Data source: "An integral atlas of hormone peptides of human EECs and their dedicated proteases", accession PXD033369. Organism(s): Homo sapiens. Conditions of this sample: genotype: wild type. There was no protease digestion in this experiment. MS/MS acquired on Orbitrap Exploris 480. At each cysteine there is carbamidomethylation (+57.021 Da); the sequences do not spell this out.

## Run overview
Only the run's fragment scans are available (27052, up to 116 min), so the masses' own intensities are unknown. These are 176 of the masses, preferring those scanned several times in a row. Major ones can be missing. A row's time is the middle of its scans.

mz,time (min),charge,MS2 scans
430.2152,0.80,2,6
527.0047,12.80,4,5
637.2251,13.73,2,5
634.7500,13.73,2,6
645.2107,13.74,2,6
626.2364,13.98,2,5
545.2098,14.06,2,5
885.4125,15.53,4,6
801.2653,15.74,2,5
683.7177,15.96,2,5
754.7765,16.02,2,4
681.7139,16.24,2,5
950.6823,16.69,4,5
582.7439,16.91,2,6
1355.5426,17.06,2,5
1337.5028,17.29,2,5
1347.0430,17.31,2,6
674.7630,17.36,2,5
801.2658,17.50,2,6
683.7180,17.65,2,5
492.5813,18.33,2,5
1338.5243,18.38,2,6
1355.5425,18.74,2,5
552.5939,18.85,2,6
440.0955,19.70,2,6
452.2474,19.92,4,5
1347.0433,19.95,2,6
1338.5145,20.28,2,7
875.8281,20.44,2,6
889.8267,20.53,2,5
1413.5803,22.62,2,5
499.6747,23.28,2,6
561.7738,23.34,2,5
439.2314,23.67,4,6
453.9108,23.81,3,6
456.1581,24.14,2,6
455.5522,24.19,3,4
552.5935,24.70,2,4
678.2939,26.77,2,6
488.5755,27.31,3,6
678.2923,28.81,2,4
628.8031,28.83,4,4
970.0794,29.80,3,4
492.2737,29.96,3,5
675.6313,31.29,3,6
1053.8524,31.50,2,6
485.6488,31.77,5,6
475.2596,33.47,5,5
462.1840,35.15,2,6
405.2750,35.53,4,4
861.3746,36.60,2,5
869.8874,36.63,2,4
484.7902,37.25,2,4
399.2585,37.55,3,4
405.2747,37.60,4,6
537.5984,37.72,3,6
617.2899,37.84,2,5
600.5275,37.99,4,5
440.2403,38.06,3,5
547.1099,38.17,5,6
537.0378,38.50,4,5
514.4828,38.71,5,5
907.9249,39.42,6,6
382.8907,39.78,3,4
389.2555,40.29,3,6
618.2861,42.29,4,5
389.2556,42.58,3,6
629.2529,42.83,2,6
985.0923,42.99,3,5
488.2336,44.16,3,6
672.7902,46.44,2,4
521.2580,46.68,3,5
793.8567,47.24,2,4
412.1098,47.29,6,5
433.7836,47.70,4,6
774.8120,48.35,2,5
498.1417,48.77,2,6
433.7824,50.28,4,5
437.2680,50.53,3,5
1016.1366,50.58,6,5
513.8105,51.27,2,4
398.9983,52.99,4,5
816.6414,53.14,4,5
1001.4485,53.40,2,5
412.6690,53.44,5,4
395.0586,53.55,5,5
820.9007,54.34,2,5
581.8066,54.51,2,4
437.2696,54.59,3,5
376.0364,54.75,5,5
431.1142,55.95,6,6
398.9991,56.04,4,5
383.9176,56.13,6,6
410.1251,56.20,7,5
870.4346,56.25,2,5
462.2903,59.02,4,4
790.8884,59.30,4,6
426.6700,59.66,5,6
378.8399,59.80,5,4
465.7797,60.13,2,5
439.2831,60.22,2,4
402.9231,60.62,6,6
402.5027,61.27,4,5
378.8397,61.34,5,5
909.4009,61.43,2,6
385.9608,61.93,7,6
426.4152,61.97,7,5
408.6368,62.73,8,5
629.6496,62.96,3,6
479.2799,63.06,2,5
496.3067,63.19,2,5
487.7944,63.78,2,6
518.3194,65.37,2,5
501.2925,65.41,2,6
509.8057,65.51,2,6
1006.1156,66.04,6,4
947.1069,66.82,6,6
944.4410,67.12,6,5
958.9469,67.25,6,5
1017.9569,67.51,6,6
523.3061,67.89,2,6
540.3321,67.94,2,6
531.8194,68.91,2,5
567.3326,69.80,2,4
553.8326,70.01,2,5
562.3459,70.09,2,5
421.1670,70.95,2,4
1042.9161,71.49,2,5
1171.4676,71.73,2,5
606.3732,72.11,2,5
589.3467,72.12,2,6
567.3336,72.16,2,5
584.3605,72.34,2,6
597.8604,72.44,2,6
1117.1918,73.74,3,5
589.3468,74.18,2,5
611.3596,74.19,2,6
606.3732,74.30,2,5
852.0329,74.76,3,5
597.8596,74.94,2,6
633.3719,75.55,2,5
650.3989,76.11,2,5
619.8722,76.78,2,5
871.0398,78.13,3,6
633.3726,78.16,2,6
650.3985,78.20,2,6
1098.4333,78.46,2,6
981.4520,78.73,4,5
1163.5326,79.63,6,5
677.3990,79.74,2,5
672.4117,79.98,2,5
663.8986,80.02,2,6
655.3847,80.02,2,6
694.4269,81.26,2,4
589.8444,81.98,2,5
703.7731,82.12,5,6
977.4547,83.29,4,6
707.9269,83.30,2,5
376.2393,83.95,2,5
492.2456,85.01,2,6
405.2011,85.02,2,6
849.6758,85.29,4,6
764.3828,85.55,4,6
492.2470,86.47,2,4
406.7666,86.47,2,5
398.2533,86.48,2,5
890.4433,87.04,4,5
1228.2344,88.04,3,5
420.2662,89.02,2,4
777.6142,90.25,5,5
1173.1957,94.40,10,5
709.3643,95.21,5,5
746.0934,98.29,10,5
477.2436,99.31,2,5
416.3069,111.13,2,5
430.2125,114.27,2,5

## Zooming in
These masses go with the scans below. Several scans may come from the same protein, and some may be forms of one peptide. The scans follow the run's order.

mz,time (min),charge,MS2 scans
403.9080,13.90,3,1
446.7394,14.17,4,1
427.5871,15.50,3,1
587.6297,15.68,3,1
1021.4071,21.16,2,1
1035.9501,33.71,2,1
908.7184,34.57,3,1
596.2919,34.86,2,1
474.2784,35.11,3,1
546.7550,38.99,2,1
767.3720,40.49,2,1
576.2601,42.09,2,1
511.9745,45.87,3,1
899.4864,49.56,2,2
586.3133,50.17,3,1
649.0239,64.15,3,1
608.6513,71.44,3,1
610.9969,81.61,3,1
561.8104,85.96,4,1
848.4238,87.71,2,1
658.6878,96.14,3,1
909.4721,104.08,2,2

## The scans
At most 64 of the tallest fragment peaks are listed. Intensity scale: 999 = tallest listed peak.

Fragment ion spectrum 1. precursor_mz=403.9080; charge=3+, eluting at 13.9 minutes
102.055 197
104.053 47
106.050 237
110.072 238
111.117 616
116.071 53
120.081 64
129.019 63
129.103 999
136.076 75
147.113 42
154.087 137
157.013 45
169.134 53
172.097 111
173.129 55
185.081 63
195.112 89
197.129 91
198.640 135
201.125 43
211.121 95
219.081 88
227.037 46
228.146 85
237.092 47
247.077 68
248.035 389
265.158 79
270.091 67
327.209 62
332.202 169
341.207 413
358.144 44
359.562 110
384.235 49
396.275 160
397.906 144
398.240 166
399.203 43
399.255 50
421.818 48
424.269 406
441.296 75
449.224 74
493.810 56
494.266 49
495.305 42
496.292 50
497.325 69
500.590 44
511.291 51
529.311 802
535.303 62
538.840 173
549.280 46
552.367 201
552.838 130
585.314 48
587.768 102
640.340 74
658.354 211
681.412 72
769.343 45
Peak identities: Imm-E at 102.055 | y1 at 106.050 | y2-18 at 201.125 | b2-17 at 211.121 | b2 at 228.146 | y5^2 at 265.158 | b6-18^2 at 332.202 | b6^2 at 341.207 | a4 at 396.275 | p-18^3 at 397.906 | p-18^3+i at 398.240 | b4 at 424.269 | b9^2 at 496.292 | y5 at 529.311 | b5 at 552.367 | b10^2 at 552.838 | y6-18 at 640.340 | y6 at 658.354 | b6 at 681.412
Candidates:
#1 ARPVKEPRGLS: high
From: ProSAAS (PCSK1N, Q9UHG2)

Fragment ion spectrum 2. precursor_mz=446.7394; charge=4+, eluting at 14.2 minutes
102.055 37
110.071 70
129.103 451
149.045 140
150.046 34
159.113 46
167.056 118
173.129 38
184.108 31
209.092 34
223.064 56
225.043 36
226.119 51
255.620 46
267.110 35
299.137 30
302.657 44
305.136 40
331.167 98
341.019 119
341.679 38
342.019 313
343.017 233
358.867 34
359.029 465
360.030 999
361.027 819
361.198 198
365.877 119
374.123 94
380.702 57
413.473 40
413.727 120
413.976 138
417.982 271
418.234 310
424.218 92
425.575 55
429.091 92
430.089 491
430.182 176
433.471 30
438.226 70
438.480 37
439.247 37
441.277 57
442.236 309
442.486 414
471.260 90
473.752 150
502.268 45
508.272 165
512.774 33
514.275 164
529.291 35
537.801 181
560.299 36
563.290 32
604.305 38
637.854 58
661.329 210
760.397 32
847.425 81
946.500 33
Peak identities: Imm-E at 102.055 | Imm-H at 110.071 | b2-18 at 226.119 | b4^2 at 255.620 | b5^2 at 299.137 | y5^2 at 302.657 | y6^2 at 331.167 | y10^3 at 358.867 | y7^2 at 380.702 | y15^4 at 417.982 | y15^4+i at 418.234 | y8^2 at 424.218 | y12^3 at 425.575 | p-18^4 at 442.236 | p-17^4 at 442.486 | y13^3 at 471.260 | y9^2 at 473.752 | b9^2 at 512.774 | y14^3 at 514.275 | y10-17^2 at 529.291 | y10^2 at 537.801 | y5 at 604.305 | y12^2 at 637.854 | y6 at 661.329 | y7 at 760.397 | y8 at 847.425 | y9 at 946.500
Candidates:
#1 DKEHSIKVSVGGEKRD: high
From: Complement factor B (CFB, P00751)

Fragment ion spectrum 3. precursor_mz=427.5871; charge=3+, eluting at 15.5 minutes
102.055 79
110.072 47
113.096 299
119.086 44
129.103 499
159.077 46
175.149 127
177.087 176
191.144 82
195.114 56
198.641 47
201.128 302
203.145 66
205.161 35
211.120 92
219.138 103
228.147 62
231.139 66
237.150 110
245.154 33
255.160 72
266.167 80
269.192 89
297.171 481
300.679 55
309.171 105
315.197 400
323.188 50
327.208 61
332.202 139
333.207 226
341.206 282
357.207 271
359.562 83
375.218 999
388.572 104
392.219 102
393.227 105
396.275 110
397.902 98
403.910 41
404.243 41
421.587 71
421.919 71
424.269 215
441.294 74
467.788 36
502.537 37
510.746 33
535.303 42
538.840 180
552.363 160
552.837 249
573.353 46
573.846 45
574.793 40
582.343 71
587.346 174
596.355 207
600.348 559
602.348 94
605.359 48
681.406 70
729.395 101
Against scan 1, the neutral mass is about 71.04 Da heavier. The peaks in common include scan 1's b2, b4, b5, b6, b6^2 and b10^2. Moved by the same mass, divided by the ion's charge: that scan's y1 to 177.087 (y2 here), y5 to 600.348 (y6 here), y5^2 to 300.679 (y6^2 here), y6 to 729.395 (y7 here).
Peak identities: Imm-E at 102.055 | y2-18 at 159.077 | y2 at 177.087 | b2-17 at 211.120 | b2 at 228.147 | y6^2 at 300.679 | b6-18^2 at 332.202 | b6^2 at 341.206 | a4 at 396.275 | y11^3 at 403.910 | y11^3+i at 404.243 | p-18^3 at 421.587 | p-18^3+i at 421.919 | b4 at 424.269 | b8^2 at 467.788 | b5 at 552.363 | b10^2 at 552.837 | y6-18 at 582.343 | b11-18^2 at 587.346 | b11^2 at 596.355 | y6 at 600.348 | y11^2 at 605.359 | b6 at 681.406 | y7 at 729.395
Candidates:
#1 ARPVKEPRGLSA: high
From: ProSAAS (PCSK1N, Q9UHG2)

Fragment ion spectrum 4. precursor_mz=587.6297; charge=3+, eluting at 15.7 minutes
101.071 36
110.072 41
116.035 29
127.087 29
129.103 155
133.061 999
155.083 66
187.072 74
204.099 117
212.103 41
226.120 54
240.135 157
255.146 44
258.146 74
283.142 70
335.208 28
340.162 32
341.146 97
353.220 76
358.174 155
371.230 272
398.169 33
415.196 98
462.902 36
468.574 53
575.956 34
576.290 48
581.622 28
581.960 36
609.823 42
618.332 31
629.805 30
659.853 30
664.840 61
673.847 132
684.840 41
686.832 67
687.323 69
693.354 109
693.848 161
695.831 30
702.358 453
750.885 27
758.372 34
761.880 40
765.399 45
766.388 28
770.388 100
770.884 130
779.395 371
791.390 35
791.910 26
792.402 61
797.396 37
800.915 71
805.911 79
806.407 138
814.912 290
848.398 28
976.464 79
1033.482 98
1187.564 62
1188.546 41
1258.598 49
Peak identities: Imm-Q at 101.071 | Imm-H at 110.072 | y1-17 at 116.035 | internal PG-28 at 127.087 | y1 at 133.061 | internal PG at 155.083 | y2-17 at 187.072 | y2 at 204.099 | internal GPG at 212.103 | internal PGA at 226.120 | b2-18 at 240.135 | b2 at 258.146 | internal PGQ at 283.142 | y4-18 at 340.162 | y4-17 at 341.146 | b3-18 at 353.220 | y4 at 358.174 | b3 at 371.230 | y5-17 at 398.169 | y5 at 415.196 | internal PGQGVH at 576.290 | p-18^3 at 581.622 | p-17^3 at 581.960 | b12^2 at 609.823 | b13-18^2 at 664.840 | b13^2 at 673.847 | y15-17^2 at 687.323 | b7-17 at 693.354 | b14-17^2 at 693.848 | y15^2 at 695.831 | b14^2 at 702.358 | b15^2 at 750.885 | b16-18^2 at 770.388 | b16-17^2 at 770.884 | b16^2 at 779.395 | b17-18^2 at 805.911 | b17-17^2 at 806.407 | b17^2 at 814.912 | y11-18 at 1033.482
Candidates:
#1 EKLPGQGVHSQGQGPGAN: fairly high
From: Golgi apparatus protein 1 (GLG1, Q92896)

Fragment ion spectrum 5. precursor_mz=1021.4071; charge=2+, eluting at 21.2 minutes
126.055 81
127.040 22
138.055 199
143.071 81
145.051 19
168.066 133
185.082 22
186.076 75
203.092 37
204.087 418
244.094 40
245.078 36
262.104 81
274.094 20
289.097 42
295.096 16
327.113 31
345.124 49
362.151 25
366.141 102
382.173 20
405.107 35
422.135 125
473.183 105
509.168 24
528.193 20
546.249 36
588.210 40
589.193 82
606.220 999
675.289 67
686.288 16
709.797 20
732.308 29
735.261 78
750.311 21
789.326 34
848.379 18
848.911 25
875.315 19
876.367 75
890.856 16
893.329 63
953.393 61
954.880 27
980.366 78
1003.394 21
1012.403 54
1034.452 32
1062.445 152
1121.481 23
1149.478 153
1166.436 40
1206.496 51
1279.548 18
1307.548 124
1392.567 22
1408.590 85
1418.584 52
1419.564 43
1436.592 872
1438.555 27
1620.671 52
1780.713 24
Peak identities: y2-18 at 244.094 | y2-17 at 245.078 | y2 at 262.104 | internal CQ at 289.097 | internal PSC-18 at 327.113 | internal PSC at 345.124 | y3-17 at 405.107 | y3 at 422.135 | internal PSCQ at 473.183 | y4 at 509.168 | b4 at 546.249 | y5-18 at 588.210 | y5-17 at 589.193 | y5 at 606.220 | b5 at 675.289 | b13-18^2 at 709.797 | b6 at 732.308 | y6 at 735.261 | b7 at 789.326 | y8-18 at 875.315 | b8 at 876.367 | b16^2 at 890.856 | y8 at 893.329 | b17^2 at 954.880 | y9 at 980.366 | p-18^2 at 1012.403 | a9 at 1034.452 | b9 at 1062.445 | a10 at 1121.481 | b10 at 1149.478 | y10 at 1166.436 | b11 at 1206.496 | a12 at 1279.548 | b12 at 1307.548 | a13 at 1408.590 | b13-18 at 1418.584 | b13-17 at 1419.564 | b13 at 1436.592 | b15 at 1620.671 | b16 at 1780.713
Candidates:
#1 RTCQEGGSWSGTEPSCQD: high
From: Complement factor B (CFB, P00751)

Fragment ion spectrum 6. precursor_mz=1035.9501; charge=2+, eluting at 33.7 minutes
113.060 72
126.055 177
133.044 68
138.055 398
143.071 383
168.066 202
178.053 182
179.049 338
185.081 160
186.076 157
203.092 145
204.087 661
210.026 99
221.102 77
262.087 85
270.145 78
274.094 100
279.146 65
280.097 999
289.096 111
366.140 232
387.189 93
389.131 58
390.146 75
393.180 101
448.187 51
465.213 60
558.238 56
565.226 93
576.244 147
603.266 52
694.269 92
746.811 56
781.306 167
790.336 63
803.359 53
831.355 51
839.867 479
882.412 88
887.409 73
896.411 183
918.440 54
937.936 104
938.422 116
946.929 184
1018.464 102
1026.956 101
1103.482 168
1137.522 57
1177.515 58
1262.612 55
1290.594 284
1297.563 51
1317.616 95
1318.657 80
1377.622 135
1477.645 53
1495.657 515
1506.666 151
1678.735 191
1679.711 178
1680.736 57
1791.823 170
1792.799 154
Peak identities: Imm-C(cam) at 133.044 | y1 at 179.049 | y2-18 at 262.087 | b3-18 at 270.145 | y2 at 280.097 | internal CQ at 289.096 | internal LSEG at 387.189 | internal SEGD at 389.131 | internal TCQ at 390.146 | y3 at 393.180 | b4 at 448.187 | b5-18 at 558.238 | y5 at 565.226 | b5 at 576.244 | y6 at 694.269 | y7 at 781.306 | y14-18^2 at 803.359 | b15-17^2 at 831.355 | b15^2 at 839.867 | b16-18^2 at 887.409 | b16^2 at 896.411 | b17-18^2 at 937.936 | b17-17^2 at 938.422 | b17^2 at 946.929 | p-18^2 at 1026.956 | y10 at 1137.522 | b10 at 1177.515 | b11 at 1290.594 | y11 at 1297.563 | b12 at 1377.622 | y13-18 at 1477.645 | y13 at 1495.657 | b13 at 1506.666 | b15 at 1678.735 | b16 at 1791.823
Candidates:
#1 VSTCQPTCRSLSEGDITC: high
From: Mucin-5AC (MUC5AC, P98088)

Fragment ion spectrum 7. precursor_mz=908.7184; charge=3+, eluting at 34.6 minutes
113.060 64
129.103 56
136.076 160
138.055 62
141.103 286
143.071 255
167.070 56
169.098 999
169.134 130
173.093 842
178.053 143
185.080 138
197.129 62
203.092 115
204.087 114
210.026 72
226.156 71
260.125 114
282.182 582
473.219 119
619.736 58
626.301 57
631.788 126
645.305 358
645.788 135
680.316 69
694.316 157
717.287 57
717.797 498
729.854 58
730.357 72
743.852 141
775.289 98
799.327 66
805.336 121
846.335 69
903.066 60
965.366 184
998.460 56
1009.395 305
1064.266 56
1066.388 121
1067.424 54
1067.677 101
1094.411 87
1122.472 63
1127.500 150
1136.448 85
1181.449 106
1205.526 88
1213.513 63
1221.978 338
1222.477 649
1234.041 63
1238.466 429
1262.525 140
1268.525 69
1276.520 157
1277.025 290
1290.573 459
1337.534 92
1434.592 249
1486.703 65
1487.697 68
Peak identities: Imm-Y at 136.076 | a2 at 141.103 | b2 at 169.098 | internal PV-28 at 169.134 | y2 at 173.093 | internal PV at 197.129 | internal PK at 226.156 | y3 at 260.125 | b3 at 282.182 | internal PSCK at 473.219 | y11^2 at 619.736 | b6 at 626.301 | y6 at 645.305 | b11^2 at 645.788 | b12^2 at 694.316 | internal PSCKED at 717.287 | y13^2 at 717.797 | b13^2 at 743.852 | y14^2 at 799.327 | y7 at 805.336 | y8 at 965.366 | b9 at 998.460 | y9 at 1094.411 | b10 at 1127.500 | y10 at 1181.449 | y11 at 1238.466 | b11 at 1290.573 | y12 at 1337.534 | y13 at 1434.592 | b13 at 1486.703 | b13+i at 1487.697
Candidates:
#1 PALPSCKEDEYPVGSECCPKCSPG: high
From: Tumor necrosis factor receptor superfamily member 14 (TNFRSF14, Q92956)

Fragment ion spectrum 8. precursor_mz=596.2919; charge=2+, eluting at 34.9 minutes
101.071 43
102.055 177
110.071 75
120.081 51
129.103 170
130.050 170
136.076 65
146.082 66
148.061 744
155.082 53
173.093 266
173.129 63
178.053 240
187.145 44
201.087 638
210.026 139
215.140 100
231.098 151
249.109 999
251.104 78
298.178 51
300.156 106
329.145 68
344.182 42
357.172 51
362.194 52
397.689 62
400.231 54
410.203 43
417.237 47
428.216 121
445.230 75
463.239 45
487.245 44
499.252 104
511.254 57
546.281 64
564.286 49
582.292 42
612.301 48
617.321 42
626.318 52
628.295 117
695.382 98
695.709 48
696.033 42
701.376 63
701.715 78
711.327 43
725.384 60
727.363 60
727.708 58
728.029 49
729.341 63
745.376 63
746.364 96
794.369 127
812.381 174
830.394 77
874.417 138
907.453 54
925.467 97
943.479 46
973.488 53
Peak identities: Imm-E at 102.055 | y1-18 at 130.050 | y1 at 148.061 | a2 at 173.093 | internal TL-28 at 187.145 | b2 at 201.087 | internal TL at 215.140 | y2-18 at 231.098 | y2 at 249.109 | b3 at 300.156 | internal GAAE at 329.145 | y3-18 at 344.182 | y3 at 362.194 | b5-18 at 410.203 | internal TTLT at 417.237 | b5 at 428.216 | y4-18 at 445.230 | y4 at 463.239 | b6 at 499.252 | y5-18 at 546.281 | y5 at 564.286 | b7 at 628.295 | b8-18 at 711.327 | b8 at 729.341 | y7-18 at 746.364 | b9-18 at 812.381 | b9 at 830.394 | y9-18 at 874.417 | b10-18 at 925.467 | b10 at 943.479 | y10-18 at 973.488
Candidates:
#1 AEVGAAETTLTE: high
From: Keratin, type I cytoskeletal 18 (KRT18, P05783) (or a close relative)

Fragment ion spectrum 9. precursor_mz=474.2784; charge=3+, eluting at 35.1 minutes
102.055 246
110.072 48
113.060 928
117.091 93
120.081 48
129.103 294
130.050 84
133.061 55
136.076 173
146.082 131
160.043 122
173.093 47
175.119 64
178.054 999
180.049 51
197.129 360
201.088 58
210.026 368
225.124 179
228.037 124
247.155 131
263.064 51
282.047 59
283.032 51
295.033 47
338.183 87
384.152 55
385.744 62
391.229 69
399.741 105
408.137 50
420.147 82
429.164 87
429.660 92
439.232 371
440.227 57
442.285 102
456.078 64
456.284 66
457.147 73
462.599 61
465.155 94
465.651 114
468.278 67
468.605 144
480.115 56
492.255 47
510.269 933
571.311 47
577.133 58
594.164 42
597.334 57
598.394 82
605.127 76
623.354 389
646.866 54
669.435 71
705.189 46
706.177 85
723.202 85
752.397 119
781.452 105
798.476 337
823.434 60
Peak identities: Imm-E at 102.055 | Imm-Y at 136.076 | y1 at 175.119 | y2 at 338.183 | b7-17^2 at 391.229 | b7^2 at 399.741 | y3 at 439.232 | b8^2 at 456.284 | p-18^3 at 468.278 | p-17^3 at 468.605 | y4-18 at 492.255 | y4 at 510.269 | y10^2 at 597.334 | b5 at 598.394 | y5 at 623.354 | y11^2 at 646.866 | b6 at 669.435 | y6 at 752.397 | b7-17 at 781.452 | b7 at 798.476 | y7 at 823.434
Candidates:
#1 KVKLEAEIATYR: high
From: Keratin, type I cytoskeletal 18 (KRT18, P05783) (or a close relative)

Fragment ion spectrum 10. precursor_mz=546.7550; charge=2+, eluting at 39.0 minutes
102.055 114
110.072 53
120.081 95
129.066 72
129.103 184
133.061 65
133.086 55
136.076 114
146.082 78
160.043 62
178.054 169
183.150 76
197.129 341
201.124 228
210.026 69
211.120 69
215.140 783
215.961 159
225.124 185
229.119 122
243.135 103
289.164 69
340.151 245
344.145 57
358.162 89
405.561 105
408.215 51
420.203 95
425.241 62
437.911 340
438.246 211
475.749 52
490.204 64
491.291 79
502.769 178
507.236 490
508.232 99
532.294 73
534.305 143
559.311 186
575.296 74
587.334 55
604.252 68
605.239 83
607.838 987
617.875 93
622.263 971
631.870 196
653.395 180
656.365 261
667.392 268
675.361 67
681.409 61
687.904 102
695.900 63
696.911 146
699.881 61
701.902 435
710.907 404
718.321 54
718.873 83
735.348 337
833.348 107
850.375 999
Peak identities: a1 at 102.055 | y1 at 133.061 | internal ID-28 at 201.124 | a2 at 215.140 | b2-18 at 225.124 | internal ID at 229.119 | b2 at 243.135 | y2 at 289.164 | b3-18 at 340.151 | internal DLD at 344.145 | b3 at 358.162 | y3 at 420.203 | y4-17 at 490.204 | y4 at 507.236 | y5-18 at 604.252 | y5-17 at 605.239 | y5 at 622.263 | y6-17 at 718.321 | y6 at 735.348 | y7-17 at 833.348 | y7 at 850.375
Candidates:
#1 EIDLDSMRN: high
From: Keratin, type I cytoskeletal 18 (KRT18, P05783) (or a close relative)

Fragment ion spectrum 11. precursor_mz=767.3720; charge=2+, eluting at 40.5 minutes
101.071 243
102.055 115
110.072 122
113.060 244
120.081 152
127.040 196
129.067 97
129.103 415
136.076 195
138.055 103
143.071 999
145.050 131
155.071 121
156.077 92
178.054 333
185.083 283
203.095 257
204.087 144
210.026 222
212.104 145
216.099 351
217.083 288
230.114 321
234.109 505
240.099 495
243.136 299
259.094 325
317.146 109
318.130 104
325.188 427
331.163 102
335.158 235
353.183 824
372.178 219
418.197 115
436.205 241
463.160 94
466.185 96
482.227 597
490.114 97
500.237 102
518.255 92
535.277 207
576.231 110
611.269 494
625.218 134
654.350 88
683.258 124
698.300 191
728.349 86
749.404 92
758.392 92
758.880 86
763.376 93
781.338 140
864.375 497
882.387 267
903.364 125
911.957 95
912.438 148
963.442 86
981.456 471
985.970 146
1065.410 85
Peak identities: Imm-Q at 101.071 | Imm-E at 102.055 | a2 at 212.104 | y2-18 at 216.099 | y2-17 at 217.083 | internal TQ at 230.114 | y2 at 234.109 | b2 at 240.099 | internal IE at 243.136 | internal EE at 259.094 | y3-18 at 317.146 | y3-17 at 318.130 | a3 at 325.188 | internal TTQ at 331.163 | y3 at 335.158 | b3 at 353.183 | internal IEE at 372.178 | y4-18 at 418.197 | y4 at 436.205 | b4 at 482.227 | internal QIEE at 500.237 | y5 at 535.277 | b5 at 611.269 | b6 at 698.300 | b7-18 at 781.338 | b8-18 at 882.387 | b9-18 at 981.456
Candidates:
#1 [Gln->pyro-Glu]-QQIEESTTVVTTQS: high
From: Keratin, type I cytoskeletal 18 (KRT18, P05783) (or a close relative)

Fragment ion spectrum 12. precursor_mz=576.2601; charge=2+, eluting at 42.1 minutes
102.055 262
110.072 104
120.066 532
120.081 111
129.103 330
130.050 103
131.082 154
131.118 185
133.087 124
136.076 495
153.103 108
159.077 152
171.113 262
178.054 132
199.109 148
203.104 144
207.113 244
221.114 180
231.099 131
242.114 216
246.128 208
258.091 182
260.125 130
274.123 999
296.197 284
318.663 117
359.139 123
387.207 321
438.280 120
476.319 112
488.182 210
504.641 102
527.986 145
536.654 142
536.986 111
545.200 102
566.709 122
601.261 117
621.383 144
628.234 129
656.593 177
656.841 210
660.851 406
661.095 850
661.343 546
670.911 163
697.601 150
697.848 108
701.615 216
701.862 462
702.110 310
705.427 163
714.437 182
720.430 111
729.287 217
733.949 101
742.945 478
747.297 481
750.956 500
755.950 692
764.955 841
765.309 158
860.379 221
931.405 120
Peak identities: y1-18 at 102.055 | y1 at 120.066 | y2-18 at 203.104 | y2 at 221.114 | a2 at 246.128 | y3-18 at 260.125 | b2 at 274.123 | internal PCT at 359.139 | b3 at 387.207 | internal PCTE at 488.182 | internal PCTEG at 545.200 | y7-18 at 747.297 | y7 at 765.309 | y8-18 at 860.379 | b8 at 931.405
Candidates:
#1 ICLPCTEGTT: fairly high
From: Complement factor B (CFB, P00751)

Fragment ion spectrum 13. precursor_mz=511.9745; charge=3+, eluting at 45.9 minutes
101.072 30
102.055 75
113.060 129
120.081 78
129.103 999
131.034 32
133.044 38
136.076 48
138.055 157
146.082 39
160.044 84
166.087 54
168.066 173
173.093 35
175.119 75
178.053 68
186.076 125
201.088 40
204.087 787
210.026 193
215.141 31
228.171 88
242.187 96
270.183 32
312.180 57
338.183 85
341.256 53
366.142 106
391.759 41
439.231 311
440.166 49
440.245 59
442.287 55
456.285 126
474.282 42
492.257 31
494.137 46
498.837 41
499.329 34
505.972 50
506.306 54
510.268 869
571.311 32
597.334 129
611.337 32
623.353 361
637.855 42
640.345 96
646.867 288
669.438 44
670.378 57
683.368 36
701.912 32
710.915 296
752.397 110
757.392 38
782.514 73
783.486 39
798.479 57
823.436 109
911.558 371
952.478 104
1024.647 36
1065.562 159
Relative to scan 9, this peptide measures about 113.09 Da heavier. The peaks in common include scan 9's y2, y3, y4, y5, y6, y7, y10^2 and y11^2. Shifted by that mass, divided by the ion's charge: scan 9's b6 to 782.514 (b7 here), b7 to 911.558 (b8 here), b7^2 to 456.285 (b8^2 here).
Peak identities: Imm-E at 102.055 | Imm-Y at 136.076 | internal AT at 173.093 | y1 at 175.119 | internal EA at 201.088 | internal KV at 228.171 | b2 at 242.187 | y5^2 at 312.180 | y2 at 338.183 | b3 at 341.256 | b7^2 at 391.759 | y3 at 439.231 | b8^2 at 456.285 | y12^3 at 474.282 | y4-18 at 492.257 | p-18^3 at 505.972 | p-18^3+i at 506.306 | y4 at 510.268 | y10^2 at 597.334 | y5 at 623.353 | y11-18^2 at 637.855 | y11^2 at 646.867 | y12-18^2 at 701.912 | y12^2 at 710.915 | y6 at 752.397 | b7 at 782.514 | y7 at 823.436 | b8 at 911.558 | y8 at 952.478 | b9 at 1024.647 | y9 at 1065.562
Candidates:
#1 IKVKLEAEIATYR: high
From: Keratin, type I cytoskeletal 18 (KRT18, P05783) (or a close relative)

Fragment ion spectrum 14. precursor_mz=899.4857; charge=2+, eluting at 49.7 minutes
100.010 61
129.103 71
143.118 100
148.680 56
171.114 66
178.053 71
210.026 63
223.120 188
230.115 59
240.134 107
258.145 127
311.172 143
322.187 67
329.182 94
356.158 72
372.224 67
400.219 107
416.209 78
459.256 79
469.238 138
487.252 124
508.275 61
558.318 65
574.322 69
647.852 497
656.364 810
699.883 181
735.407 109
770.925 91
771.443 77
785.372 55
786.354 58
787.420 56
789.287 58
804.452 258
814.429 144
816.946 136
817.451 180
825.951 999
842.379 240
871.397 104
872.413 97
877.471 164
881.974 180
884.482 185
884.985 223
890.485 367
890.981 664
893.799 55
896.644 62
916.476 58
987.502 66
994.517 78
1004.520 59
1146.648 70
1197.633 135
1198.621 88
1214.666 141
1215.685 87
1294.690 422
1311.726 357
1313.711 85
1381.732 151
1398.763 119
Peak identities: a2 at 143.118 | b2 at 171.114 | internal SAA at 230.115 | b3-18 at 240.134 | b3 at 258.145 | b4-18 at 311.172 | y2 at 322.187 | b4 at 329.182 | a5 at 372.224 | b5 at 400.219 | a6 at 459.256 | b6-18 at 469.238 | b6 at 487.252 | internal PPLAE at 508.275 | y4-17 at 558.318 | y12-17^2 at 647.852 | y12^2 at 656.364 | y13^2 at 699.883 | y14^2 at 735.407 | y15^2 at 770.925 | y7-17 at 787.420 | y7 at 804.452 | y16^2 at 814.429 | b17^2 at 816.946 | b17^2+i at 817.451 | p-18^2 at 890.485 | p-17^2 at 890.981 | y8-17 at 916.476 | y9-17 at 987.502 | b11 at 994.517 | y9 at 1004.520 | y11-17 at 1197.633 | y11 at 1214.666 | y12-17 at 1294.690 | y12 at 1311.726 | y13-17 at 1381.732 | y13 at 1398.763
Candidates:
#1 GLSAASPPLAETGAPRRF: high
From: ProSAAS (PCSK1N, Q9UHG2)

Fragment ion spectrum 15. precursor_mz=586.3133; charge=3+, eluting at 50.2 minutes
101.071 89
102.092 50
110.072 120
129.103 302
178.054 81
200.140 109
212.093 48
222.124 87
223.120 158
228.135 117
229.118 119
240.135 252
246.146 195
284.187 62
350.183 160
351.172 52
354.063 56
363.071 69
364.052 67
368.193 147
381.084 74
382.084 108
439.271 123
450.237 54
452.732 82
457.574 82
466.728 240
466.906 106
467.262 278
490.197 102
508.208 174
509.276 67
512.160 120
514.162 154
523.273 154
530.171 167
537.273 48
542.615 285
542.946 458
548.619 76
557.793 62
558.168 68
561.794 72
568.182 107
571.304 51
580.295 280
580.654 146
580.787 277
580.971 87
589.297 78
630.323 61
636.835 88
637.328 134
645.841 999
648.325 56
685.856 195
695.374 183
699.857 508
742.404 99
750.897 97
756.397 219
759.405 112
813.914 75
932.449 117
Peak identities: Imm-Q at 101.071 | Imm-H at 110.072 | b2-18 at 222.124 | y2-18 at 228.135 | y2-17 at 229.118 | b2 at 240.135 | y2 at 246.146 | b3-18 at 350.183 | b3 at 368.193 | a4 at 439.271 | b4-17 at 450.237 | b4 at 467.262 | b10^2 at 557.793 | y9^2 at 561.794 | y11-18^2 at 636.835 | y11-17^2 at 637.328 | y11^2 at 645.841 | internal PAHARD at 648.325 | y12^2 at 695.374 | b12^2 at 699.857 | y13-17^2 at 750.897 | b13^2 at 756.397 | y13^2 at 759.405
Candidates:
#1 [Gln->pyro-Glu]-QKQVPAHARDFHINL: high
From: Complement factor B (CFB, P00751)

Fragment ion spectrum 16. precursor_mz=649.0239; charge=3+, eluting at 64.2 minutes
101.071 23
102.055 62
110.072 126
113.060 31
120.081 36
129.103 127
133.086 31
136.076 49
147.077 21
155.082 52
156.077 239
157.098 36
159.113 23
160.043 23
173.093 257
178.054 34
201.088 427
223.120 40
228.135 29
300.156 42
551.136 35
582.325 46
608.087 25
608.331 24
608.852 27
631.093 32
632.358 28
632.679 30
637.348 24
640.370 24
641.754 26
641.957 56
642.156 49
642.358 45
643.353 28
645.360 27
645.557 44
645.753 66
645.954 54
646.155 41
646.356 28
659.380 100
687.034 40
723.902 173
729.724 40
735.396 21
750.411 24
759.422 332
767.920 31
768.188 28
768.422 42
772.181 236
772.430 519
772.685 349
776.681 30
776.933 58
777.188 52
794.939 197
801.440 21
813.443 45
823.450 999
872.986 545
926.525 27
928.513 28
Peak identities: Imm-Q at 101.071 | Imm-E at 102.055 | internal VG-28 at 129.103 | y1 at 147.077 | internal VG at 157.098 | a2 at 173.093 | b2 at 201.088 | y2-18 at 228.135 | b3 at 300.156 | y16^3 at 582.325 | y10^2 at 608.852 | y11^2 at 659.380 | y12^2 at 723.902 | y13-18^2 at 750.411 | y13^2 at 759.422 | y14^2 at 794.939 | y15^2 at 823.450 | y16^2 at 872.986
Candidates:
#1 AEVGAAETTLTELRRTVQ: fairly high
From: Keratin, type I cytoskeletal 18 (KRT18, P05783) (or a close relative)

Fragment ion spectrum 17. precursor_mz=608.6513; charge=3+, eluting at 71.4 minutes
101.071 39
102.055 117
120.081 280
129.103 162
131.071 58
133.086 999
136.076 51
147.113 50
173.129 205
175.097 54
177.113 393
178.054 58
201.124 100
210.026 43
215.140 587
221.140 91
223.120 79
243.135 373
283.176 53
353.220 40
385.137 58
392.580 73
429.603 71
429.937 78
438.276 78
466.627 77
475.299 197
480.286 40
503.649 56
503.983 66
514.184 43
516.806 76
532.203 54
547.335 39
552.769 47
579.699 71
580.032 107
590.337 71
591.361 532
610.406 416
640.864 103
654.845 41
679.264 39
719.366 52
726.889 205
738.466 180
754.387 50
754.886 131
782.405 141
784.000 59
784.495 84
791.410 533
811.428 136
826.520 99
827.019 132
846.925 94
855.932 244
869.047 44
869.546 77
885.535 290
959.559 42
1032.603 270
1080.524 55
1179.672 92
Peak identities: Imm-Q at 101.071 | Imm-E at 102.055 | Imm-F at 120.081 | y1-18 at 129.103 | y1 at 147.113 | a2 at 215.140 | b2 at 243.135 | y8^2 at 516.806 | y9^2 at 590.337 | y5 at 610.406 | y10^2 at 640.864 | y12^2 at 726.889 | y6 at 738.466 | y13-18^2 at 782.405 | y13^2 at 791.410 | y14-18^2 at 846.925 | y14^2 at 855.932 | y7 at 885.535 | y8 at 1032.603 | y9 at 1179.672
Candidates:
#1 LEEGDTFFFQPRPLK: high
From: Splicing factor 3B subunit 3 (SF3B3, Q15393)

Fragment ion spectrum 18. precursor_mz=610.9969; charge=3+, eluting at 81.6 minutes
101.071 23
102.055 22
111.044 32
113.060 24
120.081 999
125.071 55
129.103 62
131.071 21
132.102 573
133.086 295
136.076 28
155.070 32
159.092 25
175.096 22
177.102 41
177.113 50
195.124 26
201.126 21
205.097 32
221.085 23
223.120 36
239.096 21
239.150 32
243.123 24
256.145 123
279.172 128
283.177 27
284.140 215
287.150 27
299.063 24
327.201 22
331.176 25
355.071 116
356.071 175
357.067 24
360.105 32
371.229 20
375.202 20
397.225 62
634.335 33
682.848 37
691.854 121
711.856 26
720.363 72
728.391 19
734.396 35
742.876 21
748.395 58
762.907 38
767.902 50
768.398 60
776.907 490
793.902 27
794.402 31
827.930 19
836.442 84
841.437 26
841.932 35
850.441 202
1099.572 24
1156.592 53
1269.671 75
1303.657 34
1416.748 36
Peak identities: Imm-Q at 101.071 | Imm-E at 102.055 | Imm-F at 120.081 | y1 at 132.102 | Imm-W at 159.092 | internal GF-28 at 177.102 | internal GF at 205.097 | a2 at 256.145 | y2 at 279.172 | b2 at 284.140 | internal DED at 360.105 | internal LKE at 371.229 | b3 at 397.225 | b10^2 at 634.335 | b11-18^2 at 682.848 | b11^2 at 691.854 | b12^2 at 748.395 | b13-18^2 at 767.902 | b13-17^2 at 768.398 | b13^2 at 776.907 | b14-18^2 at 841.437 | b14-17^2 at 841.932 | b14^2 at 850.441 | y12-18 at 1416.748
Candidates:
#1 PWLKEKLQDEDLGFL: high
From: Complement factor B (CFB, P00751)

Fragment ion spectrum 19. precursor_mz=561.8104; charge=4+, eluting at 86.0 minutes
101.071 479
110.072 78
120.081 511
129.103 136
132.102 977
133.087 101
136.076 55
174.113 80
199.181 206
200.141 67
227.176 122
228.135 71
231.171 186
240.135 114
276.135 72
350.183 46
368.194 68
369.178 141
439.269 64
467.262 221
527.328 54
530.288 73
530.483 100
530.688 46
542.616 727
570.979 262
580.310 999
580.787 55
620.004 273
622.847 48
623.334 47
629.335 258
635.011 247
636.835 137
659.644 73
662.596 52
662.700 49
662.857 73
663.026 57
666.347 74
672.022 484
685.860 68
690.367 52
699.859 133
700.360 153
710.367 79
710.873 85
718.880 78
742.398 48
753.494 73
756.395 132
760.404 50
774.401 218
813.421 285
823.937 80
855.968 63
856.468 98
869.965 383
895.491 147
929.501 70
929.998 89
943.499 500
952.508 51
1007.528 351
Compared with scan 15, the neutral mass is about 487.29 Da heavier. Recurring here: that scan's b2, b3, b4, b12^2 and b13^2.
Peak identities: Imm-Q at 101.071 | Imm-H at 110.072 | Imm-F at 120.081 | y1 at 132.102 | internal QV-28 at 200.141 | internal QV at 228.135 | y2 at 231.171 | b2 at 240.135 | internal FQ at 276.135 | b3-18 at 350.183 | b3 at 368.194 | a4 at 439.269 | b4 at 467.262 | b14^3 at 542.616 | b15^3 at 580.310 | y10^2 at 623.334 | b16^3 at 629.335 | b17^3 at 672.022 | b12^2 at 699.859 | b12^2+i at 700.360 | b13^2 at 756.395 | b14^2 at 813.421 | b15^2 at 869.965 | b16^2 at 943.499 | b17^2 at 1007.528
Candidates:
#1 [Gln->pyro-Glu]-QKQVPAHARDFHINLFQVL: high
From: Complement factor B (CFB, P00751)

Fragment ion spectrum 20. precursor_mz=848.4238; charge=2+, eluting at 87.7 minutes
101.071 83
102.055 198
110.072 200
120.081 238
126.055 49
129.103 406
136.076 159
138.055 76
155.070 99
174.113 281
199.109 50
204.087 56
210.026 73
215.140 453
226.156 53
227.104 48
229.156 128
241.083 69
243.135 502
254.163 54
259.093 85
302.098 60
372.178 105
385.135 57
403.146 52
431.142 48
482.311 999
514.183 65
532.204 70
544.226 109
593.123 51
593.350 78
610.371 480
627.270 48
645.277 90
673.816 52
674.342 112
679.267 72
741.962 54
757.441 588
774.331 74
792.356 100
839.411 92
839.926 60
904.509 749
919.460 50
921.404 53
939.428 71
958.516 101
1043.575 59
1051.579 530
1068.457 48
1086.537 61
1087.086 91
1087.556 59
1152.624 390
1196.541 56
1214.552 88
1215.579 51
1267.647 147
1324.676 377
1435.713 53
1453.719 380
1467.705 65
Against scan 17, this peptide measures about 128.10 Da lighter. Recurring here: that scan's b2. Shifted by that mass: scan 17's y5 to 482.311 (y4 here), y6 to 610.371 (y5 here), y7 to 757.441 (y6 here), y8 to 904.509 (y7 here), y9 to 1051.579 (y8 here).
Peak identities: Imm-Q at 101.071 | Imm-E at 102.055 | Imm-F at 120.081 | a2 at 215.140 | y2 at 229.156 | internal EE-18 at 241.083 | b2 at 243.135 | internal PR at 254.163 | internal EE at 259.093 | internal EGD at 302.098 | b3 at 372.178 | internal EGDT at 403.146 | internal EEGD at 431.142 | y4 at 482.311 | b5 at 544.226 | y5-17 at 593.350 | y5 at 610.371 | b6-18 at 627.270 | b6 at 645.277 | y6 at 757.441 | b7-18 at 774.331 | y7 at 904.509 | b8-18 at 921.404 | y8 at 1051.579 | y9 at 1152.624 | b10-18 at 1196.541 | b10 at 1214.552 | y10 at 1267.647 | y11 at 1324.676 | y12-18 at 1435.713 | y12 at 1453.719 | b12 at 1467.705
Candidates:
#1 LEEGDTFFFQPRPL: high
From: Splicing factor 3B subunit 3 (SF3B3, Q15393)

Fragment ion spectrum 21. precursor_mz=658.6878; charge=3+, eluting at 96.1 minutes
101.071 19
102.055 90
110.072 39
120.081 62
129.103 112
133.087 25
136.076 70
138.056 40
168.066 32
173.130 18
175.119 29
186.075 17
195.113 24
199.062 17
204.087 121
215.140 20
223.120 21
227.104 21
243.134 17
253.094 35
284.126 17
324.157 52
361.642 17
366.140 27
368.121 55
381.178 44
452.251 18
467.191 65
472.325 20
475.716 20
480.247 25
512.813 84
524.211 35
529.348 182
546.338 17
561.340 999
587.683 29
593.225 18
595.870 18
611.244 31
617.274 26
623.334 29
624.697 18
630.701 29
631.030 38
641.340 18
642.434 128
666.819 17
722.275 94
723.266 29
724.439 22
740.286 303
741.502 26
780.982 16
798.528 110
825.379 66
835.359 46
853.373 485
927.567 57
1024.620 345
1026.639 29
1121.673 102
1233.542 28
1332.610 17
Peak identities: Imm-E at 102.055 | Imm-H at 110.072 | y1 at 175.119 | internal PP at 195.113 | internal EL-28 at 215.140 | internal PE at 227.104 | internal EL at 243.134 | b2 at 253.094 | internal PEG at 284.126 | internal PPE at 324.157 | b7-18^2 at 361.642 | b3 at 368.121 | internal PPEG at 381.178 | b4 at 467.191 | y4 at 472.325 | b9^2 at 475.716 | internal PPEGV at 480.247 | y10^2 at 512.813 | b5 at 524.211 | y5 at 529.348 | y11^2 at 561.340 | b6 at 611.244 | b12^2 at 617.274 | y6 at 642.434 | b7-18 at 722.275 | b7 at 740.286 | y7 at 741.502 | y8 at 798.528 | a8 at 825.379 | b8-18 at 835.359 | b8 at 853.373 | y9 at 927.567 | y10 at 1024.620 | y11 at 1121.673 | b12 at 1233.542 | b13 at 1332.610
Candidates:
#1 DHDVGSELPPEGVLGALLR: fairly high
From: ProSAAS (PCSK1N, Q9UHG2)

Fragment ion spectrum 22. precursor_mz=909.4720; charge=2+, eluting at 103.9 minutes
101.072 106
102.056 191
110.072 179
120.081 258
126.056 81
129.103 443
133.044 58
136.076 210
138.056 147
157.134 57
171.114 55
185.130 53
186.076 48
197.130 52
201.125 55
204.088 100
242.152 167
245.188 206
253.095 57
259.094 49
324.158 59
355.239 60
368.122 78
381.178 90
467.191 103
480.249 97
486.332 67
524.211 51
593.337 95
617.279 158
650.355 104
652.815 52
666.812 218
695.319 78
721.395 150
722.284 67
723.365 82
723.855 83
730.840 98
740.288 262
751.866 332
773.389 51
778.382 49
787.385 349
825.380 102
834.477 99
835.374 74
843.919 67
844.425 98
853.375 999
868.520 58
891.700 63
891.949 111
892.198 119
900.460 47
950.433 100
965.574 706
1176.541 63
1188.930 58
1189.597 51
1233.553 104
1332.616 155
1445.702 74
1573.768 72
Relative to scan 21, this peptide measures about 156.11 Da lighter. Recurring here: scan 21's b3, b4, b5, b7, b8, b12, b12^2 and b13. Moved by the same mass: scan 21's y6 to 486.332 (y5 here), y10 to 868.520 (y9 here), y11 to 965.574 (y10 here).
Peak identities: Imm-E at 102.056 | Imm-H at 110.072 | internal AL-28 at 157.134 | internal LG at 171.114 | internal AL at 185.130 | internal LGA at 242.152 | y2 at 245.188 | b2 at 253.095 | internal PPE at 324.158 | y4-18 at 355.239 | b3 at 368.122 | internal PPEG at 381.178 | b4 at 467.191 | internal PPEGV at 480.249 | y5 at 486.332 | b5 at 524.211 | internal PPEGVL at 593.337 | b12^2 at 617.279 | b13^2 at 666.812 | b7-18 at 722.284 | b7 at 740.288 | b15^2 at 751.866 | b16-18^2 at 778.382 | b16^2 at 787.385 | a8 at 825.380 | b17^2 at 843.919 | b17^2+i at 844.425 | b8 at 853.375 | y9 at 868.520 | p-18^2 at 900.460 | b9 at 950.433 | y10 at 965.574 | b12 at 1233.553 | b13 at 1332.616 | b14 at 1445.702 | b16 at 1573.768
Candidates:
#1 DHDVGSELPPEGVLGALL: high
From: ProSAAS (PCSK1N, Q9UHG2)

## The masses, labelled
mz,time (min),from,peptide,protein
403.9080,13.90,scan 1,ARPVKEPRGLS,PCSK1N
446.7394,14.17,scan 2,DKEHSIKVSVGGEKRD,CFB
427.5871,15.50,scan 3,ARPVKEPRGLSA,PCSK1N
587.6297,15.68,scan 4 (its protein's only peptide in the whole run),EKLPGQGVHSQGQGPGAN,GLG1 (rests on one peptide)
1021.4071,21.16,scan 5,RTCQEGGSWSGTEPSCQD,CFB
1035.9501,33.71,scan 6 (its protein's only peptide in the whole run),VSTCQPTCRSLSEGDITC,MUC5AC (rests on one peptide)
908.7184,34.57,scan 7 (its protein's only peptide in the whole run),PALPSCKEDEYPVGSECCPKCSPG,TNFRSF14 (rests on one peptide)
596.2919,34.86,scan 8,AEVGAAETTLTE,KRT18 (or a close relative)
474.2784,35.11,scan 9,KVKLEAEIATYR,KRT18 (or a close relative)
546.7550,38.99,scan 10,EIDLDSMRN,KRT18 (or a close relative)
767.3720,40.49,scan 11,[Gln->pyro-Glu]-QQIEESTTVVTTQS,KRT18 (or a close relative)
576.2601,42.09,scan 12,ICLPCTEGTT,CFB
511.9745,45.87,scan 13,IKVKLEAEIATYR,KRT18 (or a close relative)
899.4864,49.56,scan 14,GLSAASPPLAETGAPRRF,PCSK1N
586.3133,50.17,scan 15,[Gln->pyro-Glu]-QKQVPAHARDFHINL,CFB
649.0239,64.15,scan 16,AEVGAAETTLTELRRTVQ,KRT18 (or a close relative)
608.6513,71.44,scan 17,LEEGDTFFFQPRPLK,SF3B3
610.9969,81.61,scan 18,PWLKEKLQDEDLGFL,CFB
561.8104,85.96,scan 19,[Gln->pyro-Glu]-QKQVPAHARDFHINLFQVL,CFB
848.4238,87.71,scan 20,LEEGDTFFFQPRPL,SF3B3
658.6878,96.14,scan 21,DHDVGSELPPEGVLGALLR,PCSK1N
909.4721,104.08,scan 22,DHDVGSELPPEGVLGALL,PCSK1N

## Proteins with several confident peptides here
- Scans 1, 3, 14, 21 and 22: 5 peptides of ProSAAS (PCSK1N, Q9UHG2). These scans cover residues 34-59 and 223-241 of its 260 residues.
- Scans 2, 5, 12, 15, 18 and 19: 6 peptides of Complement factor B (CFB, P00751). These scans cover residues 203-220, 532-547, 595-604 and 731-764 of its 764 residues.
- Scans 8, 9, 10, 11, 13 and 16: 6 peptides of Keratin, type I cytoskeletal 18 (KRT18, P05783). These scans cover residues 273-304, 307-315 and 369-381 of its 430 residues.
- Scans 17 and 20: 2 peptides of Splicing factor 3B subunit 3 (SF3B3, Q15393). These scans cover residues 379-393 of its 1217 residues.